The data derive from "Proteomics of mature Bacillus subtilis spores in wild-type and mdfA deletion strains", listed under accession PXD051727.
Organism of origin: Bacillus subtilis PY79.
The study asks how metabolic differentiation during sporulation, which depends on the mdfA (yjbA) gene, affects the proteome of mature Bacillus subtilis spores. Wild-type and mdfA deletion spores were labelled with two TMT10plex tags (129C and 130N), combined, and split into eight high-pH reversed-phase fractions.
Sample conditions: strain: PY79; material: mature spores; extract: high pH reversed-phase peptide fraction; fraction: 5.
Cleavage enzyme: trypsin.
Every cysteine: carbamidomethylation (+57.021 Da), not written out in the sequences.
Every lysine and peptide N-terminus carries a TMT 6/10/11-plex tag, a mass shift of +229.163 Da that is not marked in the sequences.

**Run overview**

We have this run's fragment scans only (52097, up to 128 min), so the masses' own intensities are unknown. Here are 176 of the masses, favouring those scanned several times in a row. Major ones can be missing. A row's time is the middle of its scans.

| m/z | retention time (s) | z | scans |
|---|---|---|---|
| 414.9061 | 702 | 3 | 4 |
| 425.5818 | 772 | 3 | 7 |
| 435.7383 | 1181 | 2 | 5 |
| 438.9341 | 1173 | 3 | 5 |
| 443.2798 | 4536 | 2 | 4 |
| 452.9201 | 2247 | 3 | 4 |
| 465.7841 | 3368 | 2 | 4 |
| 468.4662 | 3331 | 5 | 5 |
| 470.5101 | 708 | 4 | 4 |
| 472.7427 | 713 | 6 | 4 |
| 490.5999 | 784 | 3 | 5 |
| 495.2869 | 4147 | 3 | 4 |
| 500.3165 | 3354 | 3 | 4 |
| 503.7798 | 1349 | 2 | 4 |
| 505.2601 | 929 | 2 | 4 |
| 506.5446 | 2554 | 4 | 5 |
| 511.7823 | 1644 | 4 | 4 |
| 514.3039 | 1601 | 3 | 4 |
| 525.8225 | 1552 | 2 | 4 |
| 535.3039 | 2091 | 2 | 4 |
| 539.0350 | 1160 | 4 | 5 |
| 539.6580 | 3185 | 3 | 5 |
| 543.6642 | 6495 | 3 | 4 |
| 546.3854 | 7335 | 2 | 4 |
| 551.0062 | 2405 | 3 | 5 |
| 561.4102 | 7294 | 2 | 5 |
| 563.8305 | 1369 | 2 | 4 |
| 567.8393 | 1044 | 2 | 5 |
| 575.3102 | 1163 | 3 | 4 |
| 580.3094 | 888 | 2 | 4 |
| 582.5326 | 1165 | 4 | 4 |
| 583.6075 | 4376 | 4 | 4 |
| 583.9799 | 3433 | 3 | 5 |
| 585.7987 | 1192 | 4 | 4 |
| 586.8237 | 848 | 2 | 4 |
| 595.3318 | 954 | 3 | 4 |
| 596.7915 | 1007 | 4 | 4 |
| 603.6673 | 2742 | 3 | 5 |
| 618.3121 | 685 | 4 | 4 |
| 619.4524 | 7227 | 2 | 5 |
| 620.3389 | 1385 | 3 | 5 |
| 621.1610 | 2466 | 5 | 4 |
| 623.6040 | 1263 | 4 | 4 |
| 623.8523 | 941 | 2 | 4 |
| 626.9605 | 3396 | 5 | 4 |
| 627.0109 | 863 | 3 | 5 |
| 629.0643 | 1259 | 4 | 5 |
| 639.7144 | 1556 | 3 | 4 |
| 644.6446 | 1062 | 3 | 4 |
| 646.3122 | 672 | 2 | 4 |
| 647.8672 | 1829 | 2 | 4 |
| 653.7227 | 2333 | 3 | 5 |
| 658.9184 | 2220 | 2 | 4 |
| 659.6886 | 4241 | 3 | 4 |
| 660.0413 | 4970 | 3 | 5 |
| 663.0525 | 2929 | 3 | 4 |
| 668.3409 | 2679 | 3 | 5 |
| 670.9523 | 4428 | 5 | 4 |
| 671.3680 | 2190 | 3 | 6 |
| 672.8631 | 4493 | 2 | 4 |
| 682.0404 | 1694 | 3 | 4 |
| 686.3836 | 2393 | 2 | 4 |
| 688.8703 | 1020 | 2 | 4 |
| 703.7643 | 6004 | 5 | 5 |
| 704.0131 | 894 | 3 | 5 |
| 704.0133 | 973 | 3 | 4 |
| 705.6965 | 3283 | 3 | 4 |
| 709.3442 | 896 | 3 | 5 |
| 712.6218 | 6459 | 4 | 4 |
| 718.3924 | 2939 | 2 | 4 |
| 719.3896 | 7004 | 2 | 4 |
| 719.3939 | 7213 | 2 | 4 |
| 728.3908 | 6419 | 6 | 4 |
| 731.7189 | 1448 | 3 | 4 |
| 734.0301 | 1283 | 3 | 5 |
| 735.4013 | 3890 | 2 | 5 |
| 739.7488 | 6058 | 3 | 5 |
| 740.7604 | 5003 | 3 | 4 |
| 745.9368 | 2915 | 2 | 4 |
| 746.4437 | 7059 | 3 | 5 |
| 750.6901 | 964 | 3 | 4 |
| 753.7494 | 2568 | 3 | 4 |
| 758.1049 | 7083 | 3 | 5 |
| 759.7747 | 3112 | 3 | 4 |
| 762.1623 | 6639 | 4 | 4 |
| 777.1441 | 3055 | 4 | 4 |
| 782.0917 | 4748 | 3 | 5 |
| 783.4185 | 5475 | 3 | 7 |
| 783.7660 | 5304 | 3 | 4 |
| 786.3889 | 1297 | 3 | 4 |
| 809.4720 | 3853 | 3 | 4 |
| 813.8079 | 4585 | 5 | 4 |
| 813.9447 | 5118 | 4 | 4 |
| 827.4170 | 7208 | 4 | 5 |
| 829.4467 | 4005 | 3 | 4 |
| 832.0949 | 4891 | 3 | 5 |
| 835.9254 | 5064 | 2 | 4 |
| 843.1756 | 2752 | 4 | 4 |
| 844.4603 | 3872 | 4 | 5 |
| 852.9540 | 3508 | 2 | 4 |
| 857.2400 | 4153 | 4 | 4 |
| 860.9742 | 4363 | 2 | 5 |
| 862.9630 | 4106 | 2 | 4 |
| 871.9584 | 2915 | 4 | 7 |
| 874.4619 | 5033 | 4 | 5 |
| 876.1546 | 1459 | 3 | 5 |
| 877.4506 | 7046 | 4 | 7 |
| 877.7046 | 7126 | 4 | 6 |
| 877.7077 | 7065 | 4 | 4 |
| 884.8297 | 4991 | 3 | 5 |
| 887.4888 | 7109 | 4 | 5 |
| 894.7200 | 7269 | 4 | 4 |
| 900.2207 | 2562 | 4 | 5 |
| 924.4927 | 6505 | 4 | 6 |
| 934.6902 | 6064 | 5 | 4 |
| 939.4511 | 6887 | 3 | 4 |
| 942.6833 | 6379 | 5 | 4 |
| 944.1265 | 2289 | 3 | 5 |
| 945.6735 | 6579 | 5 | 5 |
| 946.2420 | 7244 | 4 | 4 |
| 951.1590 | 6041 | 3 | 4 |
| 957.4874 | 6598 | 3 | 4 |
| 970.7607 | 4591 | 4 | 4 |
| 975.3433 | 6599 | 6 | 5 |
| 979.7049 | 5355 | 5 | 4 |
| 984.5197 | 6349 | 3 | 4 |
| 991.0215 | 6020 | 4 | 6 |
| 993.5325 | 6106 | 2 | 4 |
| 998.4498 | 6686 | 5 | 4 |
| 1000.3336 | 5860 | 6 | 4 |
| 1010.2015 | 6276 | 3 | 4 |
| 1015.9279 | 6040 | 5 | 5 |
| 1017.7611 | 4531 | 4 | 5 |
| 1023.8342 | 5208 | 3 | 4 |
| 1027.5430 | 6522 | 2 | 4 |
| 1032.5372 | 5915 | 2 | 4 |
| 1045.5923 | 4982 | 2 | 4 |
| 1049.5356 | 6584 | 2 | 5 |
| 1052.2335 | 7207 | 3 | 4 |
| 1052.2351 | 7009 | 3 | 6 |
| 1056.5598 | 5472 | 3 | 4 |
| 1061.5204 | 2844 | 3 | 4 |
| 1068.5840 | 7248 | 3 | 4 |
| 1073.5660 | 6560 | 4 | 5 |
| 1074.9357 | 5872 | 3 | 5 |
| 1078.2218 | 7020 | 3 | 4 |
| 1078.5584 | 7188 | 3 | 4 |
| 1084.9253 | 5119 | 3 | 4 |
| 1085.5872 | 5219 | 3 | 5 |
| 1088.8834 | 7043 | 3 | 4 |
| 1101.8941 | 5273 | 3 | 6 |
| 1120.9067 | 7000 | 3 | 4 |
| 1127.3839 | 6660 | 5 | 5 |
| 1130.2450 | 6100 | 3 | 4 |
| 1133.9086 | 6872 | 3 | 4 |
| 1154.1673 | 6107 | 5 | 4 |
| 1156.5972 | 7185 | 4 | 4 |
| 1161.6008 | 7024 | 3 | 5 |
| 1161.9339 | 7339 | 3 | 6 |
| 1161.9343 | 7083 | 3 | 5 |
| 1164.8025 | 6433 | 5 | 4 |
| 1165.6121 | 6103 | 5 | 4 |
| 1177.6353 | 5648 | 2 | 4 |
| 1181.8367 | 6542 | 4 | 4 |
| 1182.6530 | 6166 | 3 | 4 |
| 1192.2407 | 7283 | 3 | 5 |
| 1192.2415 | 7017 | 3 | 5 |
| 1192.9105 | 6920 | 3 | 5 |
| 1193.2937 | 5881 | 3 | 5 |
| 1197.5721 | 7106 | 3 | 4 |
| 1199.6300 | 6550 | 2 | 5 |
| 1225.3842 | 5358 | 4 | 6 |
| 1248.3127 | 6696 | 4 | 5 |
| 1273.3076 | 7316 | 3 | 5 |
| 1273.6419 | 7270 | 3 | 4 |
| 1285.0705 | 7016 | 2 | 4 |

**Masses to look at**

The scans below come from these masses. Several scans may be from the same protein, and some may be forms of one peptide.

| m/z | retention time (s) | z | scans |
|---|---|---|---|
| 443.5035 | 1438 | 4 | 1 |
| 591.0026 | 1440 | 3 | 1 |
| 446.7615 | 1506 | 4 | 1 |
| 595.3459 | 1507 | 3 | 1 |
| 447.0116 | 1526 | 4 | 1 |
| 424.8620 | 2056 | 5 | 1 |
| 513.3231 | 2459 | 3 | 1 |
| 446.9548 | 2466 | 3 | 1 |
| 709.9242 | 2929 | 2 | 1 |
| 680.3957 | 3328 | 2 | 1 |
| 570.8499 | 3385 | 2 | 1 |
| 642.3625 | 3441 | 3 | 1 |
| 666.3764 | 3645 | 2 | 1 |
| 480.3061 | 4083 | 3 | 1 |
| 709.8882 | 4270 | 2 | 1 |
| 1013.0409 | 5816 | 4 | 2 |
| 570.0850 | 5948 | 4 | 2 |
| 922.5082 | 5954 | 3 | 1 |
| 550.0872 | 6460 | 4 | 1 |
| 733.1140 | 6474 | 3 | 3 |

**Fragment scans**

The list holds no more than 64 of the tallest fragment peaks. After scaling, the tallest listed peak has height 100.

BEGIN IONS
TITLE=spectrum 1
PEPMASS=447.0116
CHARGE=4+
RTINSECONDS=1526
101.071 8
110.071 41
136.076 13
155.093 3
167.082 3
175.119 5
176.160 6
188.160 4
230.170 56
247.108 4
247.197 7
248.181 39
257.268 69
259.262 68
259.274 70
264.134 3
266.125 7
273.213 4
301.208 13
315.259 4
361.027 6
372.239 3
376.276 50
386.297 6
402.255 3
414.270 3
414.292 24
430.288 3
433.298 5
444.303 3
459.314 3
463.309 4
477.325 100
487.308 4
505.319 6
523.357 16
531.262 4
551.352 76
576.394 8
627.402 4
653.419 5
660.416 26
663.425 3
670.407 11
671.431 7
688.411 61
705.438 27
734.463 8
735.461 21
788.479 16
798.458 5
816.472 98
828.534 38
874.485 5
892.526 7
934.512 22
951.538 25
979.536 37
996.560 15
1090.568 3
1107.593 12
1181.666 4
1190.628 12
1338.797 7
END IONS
Annotated peaks: 376.28 = y1 +K, 477.33 = y2 +T, 576.39 = y3 +V, 301.21 = b1 +A, 414.29 = b2 +L, 551.35 = b3 +H, 688.41 = b4 +H, 816.47 = b5 +Q, 979.54 = b6 +Y, 1107.59 = b7 +Q, 459.31 = y2-18, 660.42 = y4-17, 788.48 = y5-17, 951.54 = y6-17, 670.41 = b4-18, 798.46 = b5-18, 1090.57 = b7-17, 1190.63 = b8-18, 273.21 = a1, 386.30 = a2, 523.36 = a3, 266.13 = int. HQ, 101.07 = immonium Q, 110.07 = immonium H, 136.08 = immonium Y, 230.17 = cleaved tag
Best hit: ALHHQYQTVTK picked at isotope +1
Est. probability: 99%

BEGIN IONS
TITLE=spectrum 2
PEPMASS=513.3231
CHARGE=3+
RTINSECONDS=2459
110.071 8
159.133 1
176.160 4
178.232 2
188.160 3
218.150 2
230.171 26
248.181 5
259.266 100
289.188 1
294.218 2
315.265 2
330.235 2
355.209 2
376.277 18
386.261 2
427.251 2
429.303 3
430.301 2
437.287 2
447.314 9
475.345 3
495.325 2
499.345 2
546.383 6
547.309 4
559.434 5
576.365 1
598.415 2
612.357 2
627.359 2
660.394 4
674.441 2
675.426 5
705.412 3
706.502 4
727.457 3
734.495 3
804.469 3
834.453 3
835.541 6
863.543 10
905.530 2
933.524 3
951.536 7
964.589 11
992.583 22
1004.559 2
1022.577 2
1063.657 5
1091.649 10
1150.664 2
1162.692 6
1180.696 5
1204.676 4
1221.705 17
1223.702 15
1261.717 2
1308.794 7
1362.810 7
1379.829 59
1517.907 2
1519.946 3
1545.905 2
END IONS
Annotated peaks: 376.28 = y1 +K, 447.31 = y2 +A, 546.38 = y3 +V, 675.43 = y4 +E, 804.47 = y5 +E, 951.54 = y6 +F, 294.22 = b1^2 +K, 734.50 = b2 +F, 863.54 = b3 +E, 992.58 = b4 +E, 1091.65 = b5 +V, 1162.69 = b6 +A, 429.30 = y2-18, 933.52 = y6-18, 559.43 = a1, 706.50 = a2, 835.54 = a3, 964.59 = a4, 1063.66 = a5, 230.17 = cleaved tag
Best hit: KFEEVAK
Est. probability: 99%

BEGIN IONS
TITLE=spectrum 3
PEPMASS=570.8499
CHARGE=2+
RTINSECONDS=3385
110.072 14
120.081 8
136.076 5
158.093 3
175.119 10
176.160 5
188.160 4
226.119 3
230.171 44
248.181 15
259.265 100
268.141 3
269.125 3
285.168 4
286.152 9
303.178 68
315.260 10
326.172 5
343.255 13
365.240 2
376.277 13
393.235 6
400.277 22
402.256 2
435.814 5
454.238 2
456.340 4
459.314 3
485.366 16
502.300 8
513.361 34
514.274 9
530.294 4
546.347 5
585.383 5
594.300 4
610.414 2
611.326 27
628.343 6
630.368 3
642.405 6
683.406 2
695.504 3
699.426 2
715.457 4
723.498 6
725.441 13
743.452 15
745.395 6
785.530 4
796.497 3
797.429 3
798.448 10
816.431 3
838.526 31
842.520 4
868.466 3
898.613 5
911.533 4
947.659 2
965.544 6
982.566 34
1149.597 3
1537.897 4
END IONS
Annotated peaks: 175.12 = y1 +R, 303.18 = y2 +Q, 628.34 = y5 +PLD, 798.45 = y7 +GL, 343.26 = b1 +L, 400.28 = b2 +G, 513.36 = b3 +L, 610.41 = b4 +P, 723.50 = b5 +L, 838.53 = b6 +D, 158.09 = y1-17, 285.17 = y2-18, 286.15 = y2-17, 315.26 = a1, 485.37 = a3, 695.50 = a5, 326.17 = int. PLD, 230.17 = cleaved tag
Best hit: LGLPLDQR
Est. probability: 99%
Likely co-fragmented peptide: ILEGTVASVPPQGGR (3+), giving 456.34 = b2, 514.27 = y5, 585.38 = b3, 611.33 = y6, 642.41 = b4, 743.45 = b5, 797.43 = y8, 842.52 = b6, 868.47 = y9

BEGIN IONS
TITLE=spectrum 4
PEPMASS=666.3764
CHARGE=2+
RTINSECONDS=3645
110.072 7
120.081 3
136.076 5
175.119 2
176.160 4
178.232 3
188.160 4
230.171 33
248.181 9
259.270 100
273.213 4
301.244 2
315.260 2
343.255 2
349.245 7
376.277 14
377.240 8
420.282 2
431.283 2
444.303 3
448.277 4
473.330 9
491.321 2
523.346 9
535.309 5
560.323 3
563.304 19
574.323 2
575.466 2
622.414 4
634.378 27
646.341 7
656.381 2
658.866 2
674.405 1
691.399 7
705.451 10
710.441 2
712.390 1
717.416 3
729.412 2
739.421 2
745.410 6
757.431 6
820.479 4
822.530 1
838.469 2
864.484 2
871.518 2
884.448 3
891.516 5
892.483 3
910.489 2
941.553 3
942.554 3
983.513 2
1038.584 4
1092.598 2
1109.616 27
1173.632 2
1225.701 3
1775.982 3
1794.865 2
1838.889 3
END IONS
Annotated peaks: 376.28 = y1 +K, 523.35 = y2 +F, 622.41 = y3 +V, 377.24 = b1 +F, 448.28 = b2 +A, 563.30 = b3 +D, 705.45 = y4-64, 820.48 = y5-64, 891.52 = y6-64, 646.34 = b4-64, 745.41 = b5-64, 892.48 = b6-64, 349.25 = a1, 420.28 = a2, 535.31 = a3, 634.38 = prec-64^2, 120.08 = immonium F, 230.17 = cleaved tag
Best hit: FADM[Oxidation]VFK
Est. probability: 99%

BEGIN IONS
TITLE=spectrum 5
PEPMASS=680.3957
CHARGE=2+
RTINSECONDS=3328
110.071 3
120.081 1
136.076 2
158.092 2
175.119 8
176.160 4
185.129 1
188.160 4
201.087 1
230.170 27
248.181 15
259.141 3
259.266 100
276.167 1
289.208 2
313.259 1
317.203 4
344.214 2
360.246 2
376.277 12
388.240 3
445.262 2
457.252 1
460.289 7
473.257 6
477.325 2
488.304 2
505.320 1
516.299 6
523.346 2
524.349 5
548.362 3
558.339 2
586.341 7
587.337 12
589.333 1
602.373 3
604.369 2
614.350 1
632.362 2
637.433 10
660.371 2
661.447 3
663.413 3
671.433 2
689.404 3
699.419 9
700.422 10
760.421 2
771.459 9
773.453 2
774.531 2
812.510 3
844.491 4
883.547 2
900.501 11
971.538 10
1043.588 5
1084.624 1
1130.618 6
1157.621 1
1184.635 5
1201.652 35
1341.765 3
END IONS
Annotated peaks: 175.12 = y1 +R, 276.17 = y2 +T, 460.29 = y4 +AI, 589.33 = y5 +E, 660.37 = y6 +A, 773.45 = y7 +L, 844.49 = y8 +A, 1043.59 = y10 +AQ, 317.20 = b1 +S, 388.24 = b2 +A, 516.30 = b3 +Q, 587.34 = b4 +A, 700.42 = b5 +L, 771.46 = b6 +A, 900.50 = b7 +E, 971.54 = b8 +A, 1084.62 = b9 +I, 158.09 = y1-17, 259.14 = y2-17, 289.21 = a1, 360.25 = a2, 488.30 = a3, 230.17 = cleaved tag
Best hit: SAQALAEAITR
Est. probability: 99%
Likely co-fragmented peptide: NELIIATK (2+), giving 376.28 = y1, 473.26 = b2, 477.33 = y2, 548.36 = y3, 586.34 = b3, 661.45 = y4, 774.53 = y5, 812.51 = b5, 883.55 = b6

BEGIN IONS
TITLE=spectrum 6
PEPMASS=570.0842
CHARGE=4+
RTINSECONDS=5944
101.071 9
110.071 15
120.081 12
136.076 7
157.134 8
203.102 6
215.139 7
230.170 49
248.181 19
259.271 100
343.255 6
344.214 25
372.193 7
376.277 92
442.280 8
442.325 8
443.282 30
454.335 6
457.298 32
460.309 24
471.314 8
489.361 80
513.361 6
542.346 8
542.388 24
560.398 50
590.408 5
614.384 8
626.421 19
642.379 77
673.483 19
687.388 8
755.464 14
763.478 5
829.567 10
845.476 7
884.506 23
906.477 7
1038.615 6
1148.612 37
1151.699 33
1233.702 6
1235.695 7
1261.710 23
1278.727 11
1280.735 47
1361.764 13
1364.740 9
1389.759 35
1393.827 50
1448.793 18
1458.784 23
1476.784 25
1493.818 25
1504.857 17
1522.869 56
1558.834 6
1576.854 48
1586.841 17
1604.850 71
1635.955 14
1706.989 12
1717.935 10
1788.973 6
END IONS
Annotated peaks: 376.28 = y1 +K, 489.36 = y2 +L, 560.40 = y3 +A, 673.48 = y4 +L, 1280.74 = y9, 1393.83 = y10 +I, 1522.87 = y11 +E, 1635.96 = y12 +L, 1706.99 = y13 +A, 344.21 = b1 +N, 443.28 = b2 +V, 642.38 = b4 +QA, 755.46 = b5 +L, 884.51 = b6 +E, 1148.61 = b8 +IE[Cation:Na], 1261.71 = b9 +L, 1389.76 = b10 +Q, 1476.78 = b11 +S, 1604.85 = b12 +Q, 1717.94 = b13 +L, 1788.97 = b14 +A, 542.39 = y3-18, 1504.86 = y11-18, 1458.78 = b11-18, 1586.84 = b12-18, 614.38 = a4, 1233.70 = a9, 1361.76 = a10, 1448.79 = a11, 1576.85 = a12, 101.07 = immonium Q, 230.17 = cleaved tag
Best hit: NVQALEIELQSQLALK with a sodium ion in place of a proton (+21.982 Da) (unlocalised)
Est. probability: 90%

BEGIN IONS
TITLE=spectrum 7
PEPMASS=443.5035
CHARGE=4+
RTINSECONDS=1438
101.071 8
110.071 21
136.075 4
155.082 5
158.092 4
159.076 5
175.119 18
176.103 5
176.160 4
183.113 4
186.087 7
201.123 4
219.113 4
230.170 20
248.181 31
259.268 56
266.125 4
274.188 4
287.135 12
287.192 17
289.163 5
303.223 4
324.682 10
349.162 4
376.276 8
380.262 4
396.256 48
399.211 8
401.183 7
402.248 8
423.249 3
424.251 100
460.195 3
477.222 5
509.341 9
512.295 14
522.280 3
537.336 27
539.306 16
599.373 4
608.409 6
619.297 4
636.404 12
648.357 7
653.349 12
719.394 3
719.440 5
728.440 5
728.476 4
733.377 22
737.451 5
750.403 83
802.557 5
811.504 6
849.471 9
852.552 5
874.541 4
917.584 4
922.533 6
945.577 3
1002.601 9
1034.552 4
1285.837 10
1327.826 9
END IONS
Annotated peaks: 175.12 = y1 +R, 274.19 = y2 +V, 402.25 = y3 +Q, 539.31 = y4 +H, 653.35 = y5 +N, 750.40 = y6 +P, 849.47 = y7 +V, 1034.55 = y9 +GQ, 287.19 = b1 +G, 424.25 = b2 +H, 537.34 = b3 +I, 636.40 = b4 +V, 737.45 = b5 +T, 922.53 = b7 +GQ, 158.09 = y1-17, 522.28 = y4-17, 733.38 = y6-17, 719.44 = b5-18, 396.26 = a2, 509.34 = a3, 608.41 = a4, 159.08 = int. TG, 183.11 = int. VT-18, 186.09 = int. GQ, 201.12 = int. VT, 266.13 = int. HQ, 287.14 = int. TGQ, 349.16 = int. PNH, 477.22 = int. PNHQ, 101.07 = immonium Q, 110.07 = immonium H, 230.17 = cleaved tag
Best hit: GHIVTGQVPNHQVR
Est. probability: 99%

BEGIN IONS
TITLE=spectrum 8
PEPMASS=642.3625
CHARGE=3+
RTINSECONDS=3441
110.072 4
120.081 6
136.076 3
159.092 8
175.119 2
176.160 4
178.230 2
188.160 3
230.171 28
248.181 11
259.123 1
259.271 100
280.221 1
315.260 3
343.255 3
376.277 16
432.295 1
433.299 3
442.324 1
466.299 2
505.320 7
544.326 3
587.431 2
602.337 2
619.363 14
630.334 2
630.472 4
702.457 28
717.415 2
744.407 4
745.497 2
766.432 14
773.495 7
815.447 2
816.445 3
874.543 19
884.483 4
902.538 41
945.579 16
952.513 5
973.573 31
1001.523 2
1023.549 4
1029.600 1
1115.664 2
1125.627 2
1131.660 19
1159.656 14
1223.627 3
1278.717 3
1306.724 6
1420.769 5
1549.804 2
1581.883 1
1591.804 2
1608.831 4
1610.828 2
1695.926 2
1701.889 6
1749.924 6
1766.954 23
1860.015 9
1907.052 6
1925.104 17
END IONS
Annotated peaks: 376.28 = y1 +K, 505.32 = y2 +E, 619.36 = y3 +N, 766.43 = y4 +F, 952.51 = y5 +W, 1023.55 = y6 +A, 1223.63 = y8 +AE, 587.43 = b1 +K, 702.46 = b2 +D, 773.50 = b3 +A, 902.54 = b4 +E, 973.57 = b5 +A, 1159.66 = b6 +W, 1306.72 = b7 +F, 1420.77 = b8 +N, 1549.80 = b9 +E, 602.34 = y3-17, 745.50 = a3, 874.54 = a4, 945.58 = a5, 1131.66 = a6, 120.08 = immonium F, 159.09 = immonium W, 230.17 = cleaved tag
Best hit: KDAEAWFNEK
Est. probability: 99%

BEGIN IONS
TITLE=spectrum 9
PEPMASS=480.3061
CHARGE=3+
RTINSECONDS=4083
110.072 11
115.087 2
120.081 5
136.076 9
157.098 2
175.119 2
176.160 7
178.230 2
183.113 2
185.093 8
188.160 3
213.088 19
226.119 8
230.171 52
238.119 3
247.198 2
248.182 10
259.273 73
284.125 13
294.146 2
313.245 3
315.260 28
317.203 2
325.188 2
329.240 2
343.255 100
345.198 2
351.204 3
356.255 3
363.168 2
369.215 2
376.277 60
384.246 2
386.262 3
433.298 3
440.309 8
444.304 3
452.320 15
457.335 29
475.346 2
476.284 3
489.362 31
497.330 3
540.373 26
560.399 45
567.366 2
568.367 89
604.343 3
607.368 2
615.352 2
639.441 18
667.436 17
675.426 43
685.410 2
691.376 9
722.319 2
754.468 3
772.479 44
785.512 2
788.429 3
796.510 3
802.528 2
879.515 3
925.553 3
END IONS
Annotated peaks: 376.28 = y1 +K, 489.36 = y2 +L, 560.40 = y3 +A, 675.43 = y4 +D, 772.48 = y5 +P, 343.26 = b1 +L, 440.31 = b2 +P, 568.37 = b3 +Q, 667.44 = b4 +V, 879.52 = b6 +PD, 754.47 = y5-18, 315.26 = a1, 540.37 = a3, 639.44 = a4, 185.09 = int. PD-28, 213.09 = int. PD, 226.12 = int. PQ, 284.13 = int. PDA, 325.19 = int. PQV, 230.17 = cleaved tag
Best hit: LPQVPDALK
Est. probability: 99%

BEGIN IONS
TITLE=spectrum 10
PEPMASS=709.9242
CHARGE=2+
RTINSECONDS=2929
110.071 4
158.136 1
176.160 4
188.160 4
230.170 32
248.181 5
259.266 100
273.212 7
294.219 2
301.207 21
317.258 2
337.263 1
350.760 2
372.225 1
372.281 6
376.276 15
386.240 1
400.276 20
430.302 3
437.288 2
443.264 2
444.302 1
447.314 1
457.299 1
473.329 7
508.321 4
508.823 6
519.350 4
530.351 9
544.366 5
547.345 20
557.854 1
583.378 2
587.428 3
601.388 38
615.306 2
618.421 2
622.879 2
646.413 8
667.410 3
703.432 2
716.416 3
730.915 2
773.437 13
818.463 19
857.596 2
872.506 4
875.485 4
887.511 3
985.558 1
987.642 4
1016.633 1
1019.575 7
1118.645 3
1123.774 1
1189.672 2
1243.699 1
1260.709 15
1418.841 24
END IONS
Annotated peaks: 376.28 = y1 +K, 447.31 = y2 +A, 544.37 = y3 +P, 601.39 = y4 +G, 716.42 = y5 +D, 773.44 = y6 +G, 872.51 = y7 +V, 1019.58 = y8 +F, 1118.65 = y9 +V, 301.21 = b1 +A, 400.28 = b2 +V, 547.35 = b3 +F, 646.41 = b4 +V, 703.43 = b5 +G, 818.46 = b6 +D, 875.49 = b7 +G, 583.38 = y4-18, 273.21 = a1, 372.28 = a2, 519.35 = a3, 618.42 = a4, 1418.84 = prec, 230.17 = cleaved tag
Best hit: AVFVGDGPAK
Est. probability: 99%

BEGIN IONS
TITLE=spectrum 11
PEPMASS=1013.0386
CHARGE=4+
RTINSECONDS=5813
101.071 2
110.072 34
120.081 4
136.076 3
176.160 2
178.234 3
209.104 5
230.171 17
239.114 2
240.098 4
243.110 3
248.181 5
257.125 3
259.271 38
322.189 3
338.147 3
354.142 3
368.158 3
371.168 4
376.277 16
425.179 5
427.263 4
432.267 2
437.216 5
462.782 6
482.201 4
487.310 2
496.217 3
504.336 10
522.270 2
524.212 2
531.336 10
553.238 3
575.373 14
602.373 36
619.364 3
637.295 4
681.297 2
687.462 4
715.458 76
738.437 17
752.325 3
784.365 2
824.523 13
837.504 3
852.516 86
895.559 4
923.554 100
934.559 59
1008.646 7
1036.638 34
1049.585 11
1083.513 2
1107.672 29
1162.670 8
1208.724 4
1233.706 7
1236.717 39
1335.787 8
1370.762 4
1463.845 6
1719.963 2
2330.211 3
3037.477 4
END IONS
Annotated peaks: 376.28 = y1 +K, 504.34 = y2 +Q, 575.37 = y3 +A, 738.44 = y4 +Y, 837.50 = y5 +V, 934.56 = y6 +P, 1049.59 = y7 +D, 1162.67 = y8 +L, 1233.71 = y9 +A, 1370.76 = y10 +H, 2330.21 = y20, 432.27 = b2 +TT, 531.34 = b3 +V, 602.37 = b4 +A, 715.46 = b5 +L, 852.52 = b6 +H, 923.55 = b7 +A, 1036.64 = b8 +I, 1107.67 = b9 +A, 1236.72 = b10 +E, 1335.79 = b11 +V, 1463.85 = b12 +Q, 1719.96 = b14 +QQ, 487.31 = y2-17, 687.46 = a5, 824.52 = a6, 895.56 = a7, 1008.65 = a8, 1208.72 = a10, 209.10 = int. HA, 243.11 = int. QGG, 257.13 = int. QQ, 322.19 = int. ALH, 338.15 = int. AEH, 371.17 = int. QQGG, 437.22 = int. HALD, 101.07 = immonium Q, 110.07 = immonium H, 120.08 = immonium F, 136.08 = immonium Y, 230.17 = cleaved tag
Best hit: TTVALHAIAEVQQQGGQAAFIDAEHALDPVYAQK
Est. probability: 99%

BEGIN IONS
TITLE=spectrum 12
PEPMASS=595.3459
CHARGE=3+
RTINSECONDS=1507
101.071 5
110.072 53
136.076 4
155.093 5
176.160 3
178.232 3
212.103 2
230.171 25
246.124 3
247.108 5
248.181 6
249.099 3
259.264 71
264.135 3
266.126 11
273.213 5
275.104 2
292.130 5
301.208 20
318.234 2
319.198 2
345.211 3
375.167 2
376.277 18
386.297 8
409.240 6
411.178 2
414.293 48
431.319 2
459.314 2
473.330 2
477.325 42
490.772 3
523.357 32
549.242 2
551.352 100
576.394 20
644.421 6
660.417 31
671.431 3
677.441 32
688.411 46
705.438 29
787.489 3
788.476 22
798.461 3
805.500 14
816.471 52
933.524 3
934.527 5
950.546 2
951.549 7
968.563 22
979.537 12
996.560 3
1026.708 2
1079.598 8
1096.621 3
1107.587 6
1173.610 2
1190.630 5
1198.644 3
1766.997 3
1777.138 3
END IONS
Annotated peaks: 376.28 = y1 +K, 477.33 = y2 +T, 576.39 = y3 +V, 677.44 = y4 +T, 805.50 = y5 +Q, 968.56 = y6 +Y, 1096.62 = y7 +Q, 301.21 = b1 +A, 414.29 = b2 +L, 551.35 = b3 +H, 688.41 = b4 +H, 816.47 = b5 +Q, 979.54 = b6 +Y, 1107.59 = b7 +Q, 459.31 = y2-18, 660.42 = y4-17, 787.49 = y5-18, 788.48 = y5-17, 950.55 = y6-18, 1079.60 = y7-17, 798.46 = b5-18, 1190.63 = b8-18, 273.21 = a1, 386.30 = a2, 523.36 = a3, 264.14 = int. QY-28, 266.13 = int. HQ, 292.13 = int. QY, 101.07 = immonium Q, 110.07 = immonium H, 136.08 = immonium Y, 230.17 = cleaved tag
Best hit: ALHHQYQTVTK
Est. probability: 99%

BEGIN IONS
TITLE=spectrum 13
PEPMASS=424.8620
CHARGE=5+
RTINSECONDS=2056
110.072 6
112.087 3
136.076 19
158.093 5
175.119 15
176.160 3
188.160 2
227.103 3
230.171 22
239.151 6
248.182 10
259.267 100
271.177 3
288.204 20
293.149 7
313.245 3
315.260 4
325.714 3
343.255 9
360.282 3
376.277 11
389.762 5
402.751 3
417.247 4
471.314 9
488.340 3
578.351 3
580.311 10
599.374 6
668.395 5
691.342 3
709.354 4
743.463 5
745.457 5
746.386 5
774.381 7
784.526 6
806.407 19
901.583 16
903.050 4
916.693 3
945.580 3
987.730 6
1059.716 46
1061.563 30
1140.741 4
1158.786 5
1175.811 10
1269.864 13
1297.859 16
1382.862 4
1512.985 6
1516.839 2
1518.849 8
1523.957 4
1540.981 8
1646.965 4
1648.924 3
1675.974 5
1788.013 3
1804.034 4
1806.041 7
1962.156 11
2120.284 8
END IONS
Annotated peaks: 175.12 = y1 +R, 288.20 = y2 +I, 417.25 = y3 +E, 580.31 = y4 +Y, 709.35 = y5 +E, 806.41 = y6 +P, 1059.72 = b3 +KKD, 1158.79 = b4 +V, 471.31 = b6^3 +RP, 1540.98 = b7 +E, 158.09 = y1-17, 271.18 = y2-17, 691.34 = y5-18, 1516.84 = y10-17, 1297.86 = b5-17, 1523.96 = b7-17, 916.69 = a2, 1512.99 = a7, 2120.28 = prec, 112.09 = immonium R-17, 136.08 = immonium Y, 230.17 = cleaved tag
Best hit: KKDVRPEYEIR
Est. probability: 99%

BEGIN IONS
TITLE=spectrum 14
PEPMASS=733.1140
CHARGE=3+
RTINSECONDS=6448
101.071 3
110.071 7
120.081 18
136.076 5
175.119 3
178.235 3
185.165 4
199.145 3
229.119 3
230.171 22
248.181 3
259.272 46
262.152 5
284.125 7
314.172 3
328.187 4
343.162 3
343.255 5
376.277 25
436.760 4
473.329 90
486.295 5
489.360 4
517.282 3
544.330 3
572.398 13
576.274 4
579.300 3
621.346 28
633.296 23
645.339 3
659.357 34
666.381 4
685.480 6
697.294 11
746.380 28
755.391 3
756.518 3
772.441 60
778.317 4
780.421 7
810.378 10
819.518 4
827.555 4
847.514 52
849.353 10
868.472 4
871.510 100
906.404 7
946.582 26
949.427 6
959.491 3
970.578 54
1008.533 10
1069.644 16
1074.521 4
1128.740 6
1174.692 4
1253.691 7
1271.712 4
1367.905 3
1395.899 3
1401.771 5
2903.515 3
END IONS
Annotated peaks: 376.28 = y1 +K, 473.33 = y2 +P, 572.40 = y3 +V, 685.48 = y4 +L, 756.52 = y5 +A, 827.56 = y6 +A, 544.33 = b4, 659.36 = b5 +D, 772.44 = b6 +I, 871.51 = b7 +V, 970.58 = b8 +V, 1069.64 = b9 +V, 1271.71 = b11 +DS, 1253.69 = b11-18, 199.15 = int. VV, 229.12 = int. DI, 314.17 = int. VVD, 328.19 = int. VDI, 343.16 = int. GAVD, 230.17 = cleaved tag
Best hit: SGAVDIVVVDSVAALVPK
Est. probability: 99%

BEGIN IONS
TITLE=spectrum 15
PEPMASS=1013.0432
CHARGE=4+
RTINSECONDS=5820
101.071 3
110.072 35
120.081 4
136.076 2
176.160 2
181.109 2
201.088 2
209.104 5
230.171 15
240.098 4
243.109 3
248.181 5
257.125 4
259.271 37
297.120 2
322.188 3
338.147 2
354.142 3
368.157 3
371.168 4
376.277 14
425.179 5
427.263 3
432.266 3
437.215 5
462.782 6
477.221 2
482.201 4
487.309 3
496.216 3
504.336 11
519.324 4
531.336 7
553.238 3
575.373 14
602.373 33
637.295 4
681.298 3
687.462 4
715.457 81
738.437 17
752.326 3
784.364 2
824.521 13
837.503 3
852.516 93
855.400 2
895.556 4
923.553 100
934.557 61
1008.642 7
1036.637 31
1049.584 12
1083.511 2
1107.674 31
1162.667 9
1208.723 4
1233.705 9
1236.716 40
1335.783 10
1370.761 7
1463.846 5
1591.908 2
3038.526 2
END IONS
The same precursor as scan 11 and at about the same time. The peaks in common include scan 11's y3, y4, y5, y6, y7, y8, y9 and y10.
Annotated peaks: 376.28 = y1 +K, 504.34 = y2 +Q, 575.37 = y3 +A, 738.44 = y4 +Y, 837.50 = y5 +V, 934.56 = y6 +P, 1049.58 = y7 +D, 1162.67 = y8 +L, 1233.71 = y9 +A, 1370.76 = y10 +H, 432.27 = b2 +TT, 531.34 = b3 +V, 602.37 = b4 +A, 715.46 = b5 +L, 852.52 = b6 +H, 923.55 = b7 +A, 1036.64 = b8 +I, 1107.67 = b9 +A, 1236.72 = b10 +E, 1335.78 = b11 +V, 1463.85 = b12 +Q, 1591.91 = b13 +Q, 487.31 = y2-17, 687.46 = a5, 824.52 = a6, 895.56 = a7, 1008.64 = a8, 1208.72 = a10, 181.11 = int. HA-28, 201.09 = int. AE, 209.10 = int. HA, 243.11 = int. QGG, 257.13 = int. QQ, 322.19 = int. ALH, 338.15 = int. AEH, 371.17 = int. QQGG, 437.22 = int. HALD, 101.07 = immonium Q, 110.07 = immonium H, 120.08 = immonium F, 136.08 = immonium Y, 230.17 = cleaved tag
Best hit: TTVALHAIAEVQQQGGQAAFIDAEHALDPVYAQK
Est. probability: 99%

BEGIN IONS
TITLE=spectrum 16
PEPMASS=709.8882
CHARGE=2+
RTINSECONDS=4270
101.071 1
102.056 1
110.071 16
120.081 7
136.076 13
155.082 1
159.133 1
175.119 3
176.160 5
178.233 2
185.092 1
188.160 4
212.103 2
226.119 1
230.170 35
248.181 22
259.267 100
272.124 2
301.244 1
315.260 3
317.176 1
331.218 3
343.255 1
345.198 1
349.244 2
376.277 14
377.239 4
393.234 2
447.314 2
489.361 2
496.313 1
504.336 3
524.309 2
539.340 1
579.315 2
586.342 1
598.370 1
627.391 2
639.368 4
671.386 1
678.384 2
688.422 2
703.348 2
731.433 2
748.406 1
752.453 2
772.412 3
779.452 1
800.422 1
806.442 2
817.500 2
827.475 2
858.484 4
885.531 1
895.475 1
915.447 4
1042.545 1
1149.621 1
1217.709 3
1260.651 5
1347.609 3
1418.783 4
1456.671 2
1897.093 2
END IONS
Annotated peaks: 376.28 = y1 +K, 504.34 = y2 +Q, 748.41 = y4 +ED, 895.48 = y5 +F, 1042.55 = y6 +F, 377.24 = b1 +F, 524.31 = b2 +F, 800.42 = b4 +FE, 915.45 = b5 +D, 349.24 = a1, 496.31 = a2, 1418.78 = prec, 101.07 = immonium Q, 102.06 = immonium E, 120.08 = immonium F, 230.17 = cleaved tag
Best hit: FFFEDQK
Est. probability: 90%

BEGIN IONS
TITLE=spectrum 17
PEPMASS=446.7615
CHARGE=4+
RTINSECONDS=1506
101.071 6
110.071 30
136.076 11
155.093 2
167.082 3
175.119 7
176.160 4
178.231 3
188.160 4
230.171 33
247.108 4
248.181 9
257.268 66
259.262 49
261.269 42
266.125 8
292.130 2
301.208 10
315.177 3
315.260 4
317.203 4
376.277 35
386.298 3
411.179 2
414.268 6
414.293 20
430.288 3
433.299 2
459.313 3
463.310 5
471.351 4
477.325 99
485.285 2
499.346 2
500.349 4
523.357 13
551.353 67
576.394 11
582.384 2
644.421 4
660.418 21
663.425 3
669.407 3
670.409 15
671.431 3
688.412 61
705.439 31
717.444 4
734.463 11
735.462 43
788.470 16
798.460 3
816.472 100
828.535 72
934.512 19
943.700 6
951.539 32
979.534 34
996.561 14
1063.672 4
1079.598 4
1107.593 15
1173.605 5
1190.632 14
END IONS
Same neutral mass as scan 12, at another charge and at about the same time. The peaks in common include scan 12's b3, b4, b5, b6, b7, y1, y2 and y3.
Annotated peaks: 376.28 = y1 +K, 477.33 = y2 +T, 576.39 = y3 +V, 301.21 = b1 +A, 414.29 = b2 +L, 551.35 = b3 +H, 688.41 = b4 +H, 816.47 = b5 +Q, 979.53 = b6 +Y, 1107.59 = b7 +Q, 459.31 = y2-18, 660.42 = y4-17, 788.47 = y5-17, 951.54 = y6-17, 1079.60 = y7-17, 798.46 = b5-18, 1190.63 = b8-18, 386.30 = a2, 523.36 = a3, 266.13 = int. HQ, 292.13 = int. QY, 101.07 = immonium Q, 110.07 = immonium H, 136.08 = immonium Y, 230.17 = cleaved tag
Best hit: ALHHQYQTVTK
Est. probability: 99%

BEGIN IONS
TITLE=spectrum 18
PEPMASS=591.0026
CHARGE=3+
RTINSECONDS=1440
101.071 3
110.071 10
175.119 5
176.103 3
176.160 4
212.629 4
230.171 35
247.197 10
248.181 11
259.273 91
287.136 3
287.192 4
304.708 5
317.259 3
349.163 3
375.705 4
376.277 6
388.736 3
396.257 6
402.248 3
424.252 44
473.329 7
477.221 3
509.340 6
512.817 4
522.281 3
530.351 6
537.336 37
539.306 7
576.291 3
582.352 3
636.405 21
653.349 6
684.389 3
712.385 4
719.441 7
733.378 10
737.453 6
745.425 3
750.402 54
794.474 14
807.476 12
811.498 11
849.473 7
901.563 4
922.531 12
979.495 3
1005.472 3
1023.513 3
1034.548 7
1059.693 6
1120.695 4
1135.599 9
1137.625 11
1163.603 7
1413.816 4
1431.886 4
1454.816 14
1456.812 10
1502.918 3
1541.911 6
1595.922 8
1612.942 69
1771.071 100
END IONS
Same neutral mass as scan 7, at another charge and at about the same time. Shared peaks include scan 7's b7, y1, y3, y4, y5, y6, y7 and y9.
Annotated peaks: 175.12 = y1 +R, 402.25 = y3 +QV, 539.31 = y4 +H, 653.35 = y5 +N, 750.40 = y6 +P, 375.71 = y6^2, 849.47 = y7 +V, 1034.55 = y9 +GQ, 1135.60 = y10 +T, 287.19 = b1 +G, 424.25 = b2 +H, 212.63 = b2^2, 537.34 = b3 +I, 636.41 = b4 +V, 737.45 = b5 +T, 794.47 = b6 +G, 922.53 = b7 +Q, 522.28 = y4-17, 733.38 = y6-17, 719.44 = b5-18, 388.74 = b6-18^2, 396.26 = a2, 509.34 = a3, 287.14 = int. TGQ, 349.16 = int. PNH, 477.22 = int. PNHQ, 576.29 = int. PNHQV, 101.07 = immonium Q, 110.07 = immonium H, 230.17 = cleaved tag
Best hit: GHIVTGQVPNHQVR
Est. probability: 99%

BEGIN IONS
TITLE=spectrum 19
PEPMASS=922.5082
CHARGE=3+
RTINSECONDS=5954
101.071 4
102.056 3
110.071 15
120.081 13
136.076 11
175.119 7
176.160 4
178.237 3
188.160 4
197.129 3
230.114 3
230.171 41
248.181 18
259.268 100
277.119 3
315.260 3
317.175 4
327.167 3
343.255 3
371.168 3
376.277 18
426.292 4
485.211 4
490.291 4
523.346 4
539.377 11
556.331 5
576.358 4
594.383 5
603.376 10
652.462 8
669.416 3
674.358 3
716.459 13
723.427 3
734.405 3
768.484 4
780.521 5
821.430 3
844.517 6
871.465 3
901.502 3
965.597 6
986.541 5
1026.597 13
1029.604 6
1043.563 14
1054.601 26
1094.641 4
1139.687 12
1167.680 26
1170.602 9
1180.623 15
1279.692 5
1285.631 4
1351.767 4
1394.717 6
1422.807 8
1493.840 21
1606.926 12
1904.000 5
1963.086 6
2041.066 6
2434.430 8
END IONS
Annotated peaks: 376.28 = y1 +K, 723.43 = y4 +AFE, 1170.60 = y8, 101.07 = immonium Q, 102.06 = immonium E, 120.08 = immonium F, 230.17 = cleaved tag
Best hit: VENNIGGIRLVQAFGNEAFEK picked at isotope +2
Est. probability: 15%
Other candidates: VENNIGGIRLVQ[Deamidated]AFGNEAFEK picked at isotope +1 (confidence 15%); VEN[Deamidated]NIGGIRLVQAFGNEAFEK picked at isotope +1 (confidence 15%); VENN[Deamidated]IGGIRLVQAFGNEAFEK picked at isotope +1 (confidence 15%)
The extra dalton could be deamidation or an isotope peak.

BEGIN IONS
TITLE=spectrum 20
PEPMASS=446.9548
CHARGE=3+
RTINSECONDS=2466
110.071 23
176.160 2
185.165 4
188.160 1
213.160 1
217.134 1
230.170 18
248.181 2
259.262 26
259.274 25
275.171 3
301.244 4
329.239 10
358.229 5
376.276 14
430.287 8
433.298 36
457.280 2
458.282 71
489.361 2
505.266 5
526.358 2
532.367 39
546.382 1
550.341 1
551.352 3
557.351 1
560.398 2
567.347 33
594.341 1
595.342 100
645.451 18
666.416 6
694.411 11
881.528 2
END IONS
Annotated peaks: 376.28 = y1 +K, 433.30 = y2 +G, 532.37 = y3 +V, 645.45 = y4 +I, 329.24 = b1 +V, 458.28 = b2 +E, 595.34 = b3 +H, 694.41 = b4 +V, 301.24 = a1, 430.29 = a2, 567.35 = a3, 666.42 = a4, 185.17 = int. VI-28, 213.16 = int. VI, 110.07 = immonium H, 230.17 = cleaved tag
Best hit: VEHVIVGK
Est. probability: 99%

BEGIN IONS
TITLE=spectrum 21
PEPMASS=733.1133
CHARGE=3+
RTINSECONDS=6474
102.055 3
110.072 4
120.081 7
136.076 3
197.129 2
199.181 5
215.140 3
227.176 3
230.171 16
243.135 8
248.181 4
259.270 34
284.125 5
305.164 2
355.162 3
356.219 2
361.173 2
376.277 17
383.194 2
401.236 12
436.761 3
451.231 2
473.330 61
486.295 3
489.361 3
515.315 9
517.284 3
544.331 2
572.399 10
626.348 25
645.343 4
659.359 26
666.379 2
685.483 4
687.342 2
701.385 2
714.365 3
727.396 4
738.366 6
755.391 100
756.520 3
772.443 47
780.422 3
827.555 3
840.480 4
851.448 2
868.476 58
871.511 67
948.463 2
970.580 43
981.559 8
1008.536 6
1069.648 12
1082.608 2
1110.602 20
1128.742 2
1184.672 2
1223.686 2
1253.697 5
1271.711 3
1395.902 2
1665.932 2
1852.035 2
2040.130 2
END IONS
The same precursor as scan 14 and at about the same time. Recurring here: scan 14's b9, b11, y1, y2, y3, y4, y5 and y6.
Annotated peaks: 376.28 = y1 +K, 473.33 = y2 +P, 572.40 = y3 +V, 685.48 = y4 +L, 756.52 = y5 +A, 827.56 = y6 +A, 544.33 = b4, 659.36 = b5 +D, 772.44 = b6 +I, 871.51 = b7 +V, 970.58 = b8 +V, 1069.65 = b9 +V, 1184.67 = b10 +D, 1271.71 = b11 +S, 1253.70 = b11-18, 197.13 = int. VP, 230.17 = cleaved tag
Best hit: SGAVDIVVVDSVAALVPK
Est. probability: 99%

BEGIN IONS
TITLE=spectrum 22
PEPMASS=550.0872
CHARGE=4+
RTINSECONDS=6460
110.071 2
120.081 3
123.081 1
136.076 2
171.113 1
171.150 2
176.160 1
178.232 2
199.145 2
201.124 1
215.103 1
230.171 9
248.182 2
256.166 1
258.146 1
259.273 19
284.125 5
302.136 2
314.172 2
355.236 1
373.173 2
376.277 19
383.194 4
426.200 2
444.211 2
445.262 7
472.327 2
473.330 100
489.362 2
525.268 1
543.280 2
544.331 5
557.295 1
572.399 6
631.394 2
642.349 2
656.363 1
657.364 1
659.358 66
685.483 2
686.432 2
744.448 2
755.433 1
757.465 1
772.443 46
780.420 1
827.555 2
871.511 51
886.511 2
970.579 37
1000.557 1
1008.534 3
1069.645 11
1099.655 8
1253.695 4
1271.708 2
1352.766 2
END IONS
The same neutral mass as scan 14, at another charge and at about the same time. The peaks in common include that scan's b8, b9, b11, y1, y2, y3, y4 and y6.
Annotated peaks: 376.28 = y1 +K, 473.33 = y2 +P, 572.40 = y3 +V, 685.48 = y4 +L, 827.56 = y6 +AA, 445.26 = b3 +SGA, 544.33 = b4 +V, 659.36 = b5 +D, 772.44 = b6 +I, 871.51 = b7 +V, 970.58 = b8 +V, 1069.65 = b9 +V, 1271.71 = b11 +DS, 1253.70 = b11-18, 1352.77 = b12-18, 744.45 = a6, 171.11 = int. AV, 171.15 = int. VV-28, 199.15 = int. VV, 215.10 = int. VD, 256.17 = int. AAL, 258.15 = int. SVA, 284.13 = int. VDS-18, 302.14 = int. VDS, 314.17 = int. VVD, 355.24 = int. VAAL, 373.17 = int. DSVA, 230.17 = cleaved tag
Best hit: SGAVDIVVVDSVAALVPK
Est. probability: 99%

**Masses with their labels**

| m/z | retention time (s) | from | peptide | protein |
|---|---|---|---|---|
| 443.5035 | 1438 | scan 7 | GHIVTGQVPNHQVR | tuaC |
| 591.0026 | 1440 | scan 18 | GHIVTGQVPNHQVR | tuaC |
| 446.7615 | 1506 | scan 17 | ALHHQYQTVTK | tuaC |
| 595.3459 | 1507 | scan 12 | ALHHQYQTVTK | tuaC |
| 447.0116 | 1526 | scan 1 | ALHHQYQTVTK picked at isotope +1 | tuaC |
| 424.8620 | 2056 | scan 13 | KKDVRPEYEIR | tuaC |
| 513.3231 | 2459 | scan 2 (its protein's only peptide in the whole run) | KFEEVAK | bceA (rests on one peptide) |
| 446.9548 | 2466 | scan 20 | VEHVIVGK | trhO |
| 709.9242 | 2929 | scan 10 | AVFVGDGPAK | tuaC |
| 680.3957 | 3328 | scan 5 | SAQALAEAITR | tuaC |
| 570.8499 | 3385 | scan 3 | LGLPLDQR | tuaC |
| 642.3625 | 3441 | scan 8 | KDAEAWFNEK | KRT10 of Homo sapiens (or a close relative), a contaminant |
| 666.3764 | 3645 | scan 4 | FADM[Oxidation]VFK | trhO |
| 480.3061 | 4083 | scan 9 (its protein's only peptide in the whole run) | LPQVPDALK | yfhD (rests on one peptide) |
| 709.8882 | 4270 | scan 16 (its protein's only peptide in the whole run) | FFFEDQK | ydjA (rests on one peptide) |
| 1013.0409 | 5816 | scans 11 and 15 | TTVALHAIAEVQQQGGQAAFIDAEHALDPVYAQK | recA |
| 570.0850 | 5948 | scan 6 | NVQALEIELQSQLALK plus a sodium ion in place of a proton (+21.982 Da), site not determined | KRT10 of Homo sapiens (or a close relative), a contaminant |
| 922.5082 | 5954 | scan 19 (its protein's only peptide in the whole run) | VENNIGGIRLVQAFGNEAFEK picked at isotope +2 (only a guess) | ywjA, if the peptide is right (rests on one peptide) |
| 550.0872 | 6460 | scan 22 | SGAVDIVVVDSVAALVPK | recA |
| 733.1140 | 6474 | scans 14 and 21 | SGAVDIVVVDSVAALVPK | recA |

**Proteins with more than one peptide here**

- Scans 1, 3, 5, 7, 10, 12, 13, 17 and 18: 6 peptides of Putative teichuronic acid biosynthesis glycosyltransferase TuaC (tuaC, O32272). These scans cover residues 58-68, 213-220, 250-259, 266-279, 335-345 and 376-386 of its 389 residues.
- Scans 4 and 20: 2 peptides of tRNA uridine(34) hydroxylase (trhO, O31457). These scans cover residues 70-76 and 239-246 of its 322 residues.
- Scans 6 and 8: 2 peptides of Keratin, type I cytoskeletal 10 (KRT10, P13645, Homo sapiens), a common contaminant. These scans cover residues 334-343 and 371-386 of its 584 residues.
- Scans 11, 14, 15, 21 and 22: 2 peptides of Protein RecA (recA, P16971). These scans cover residues 71-104 and 133-150 of its 348 residues.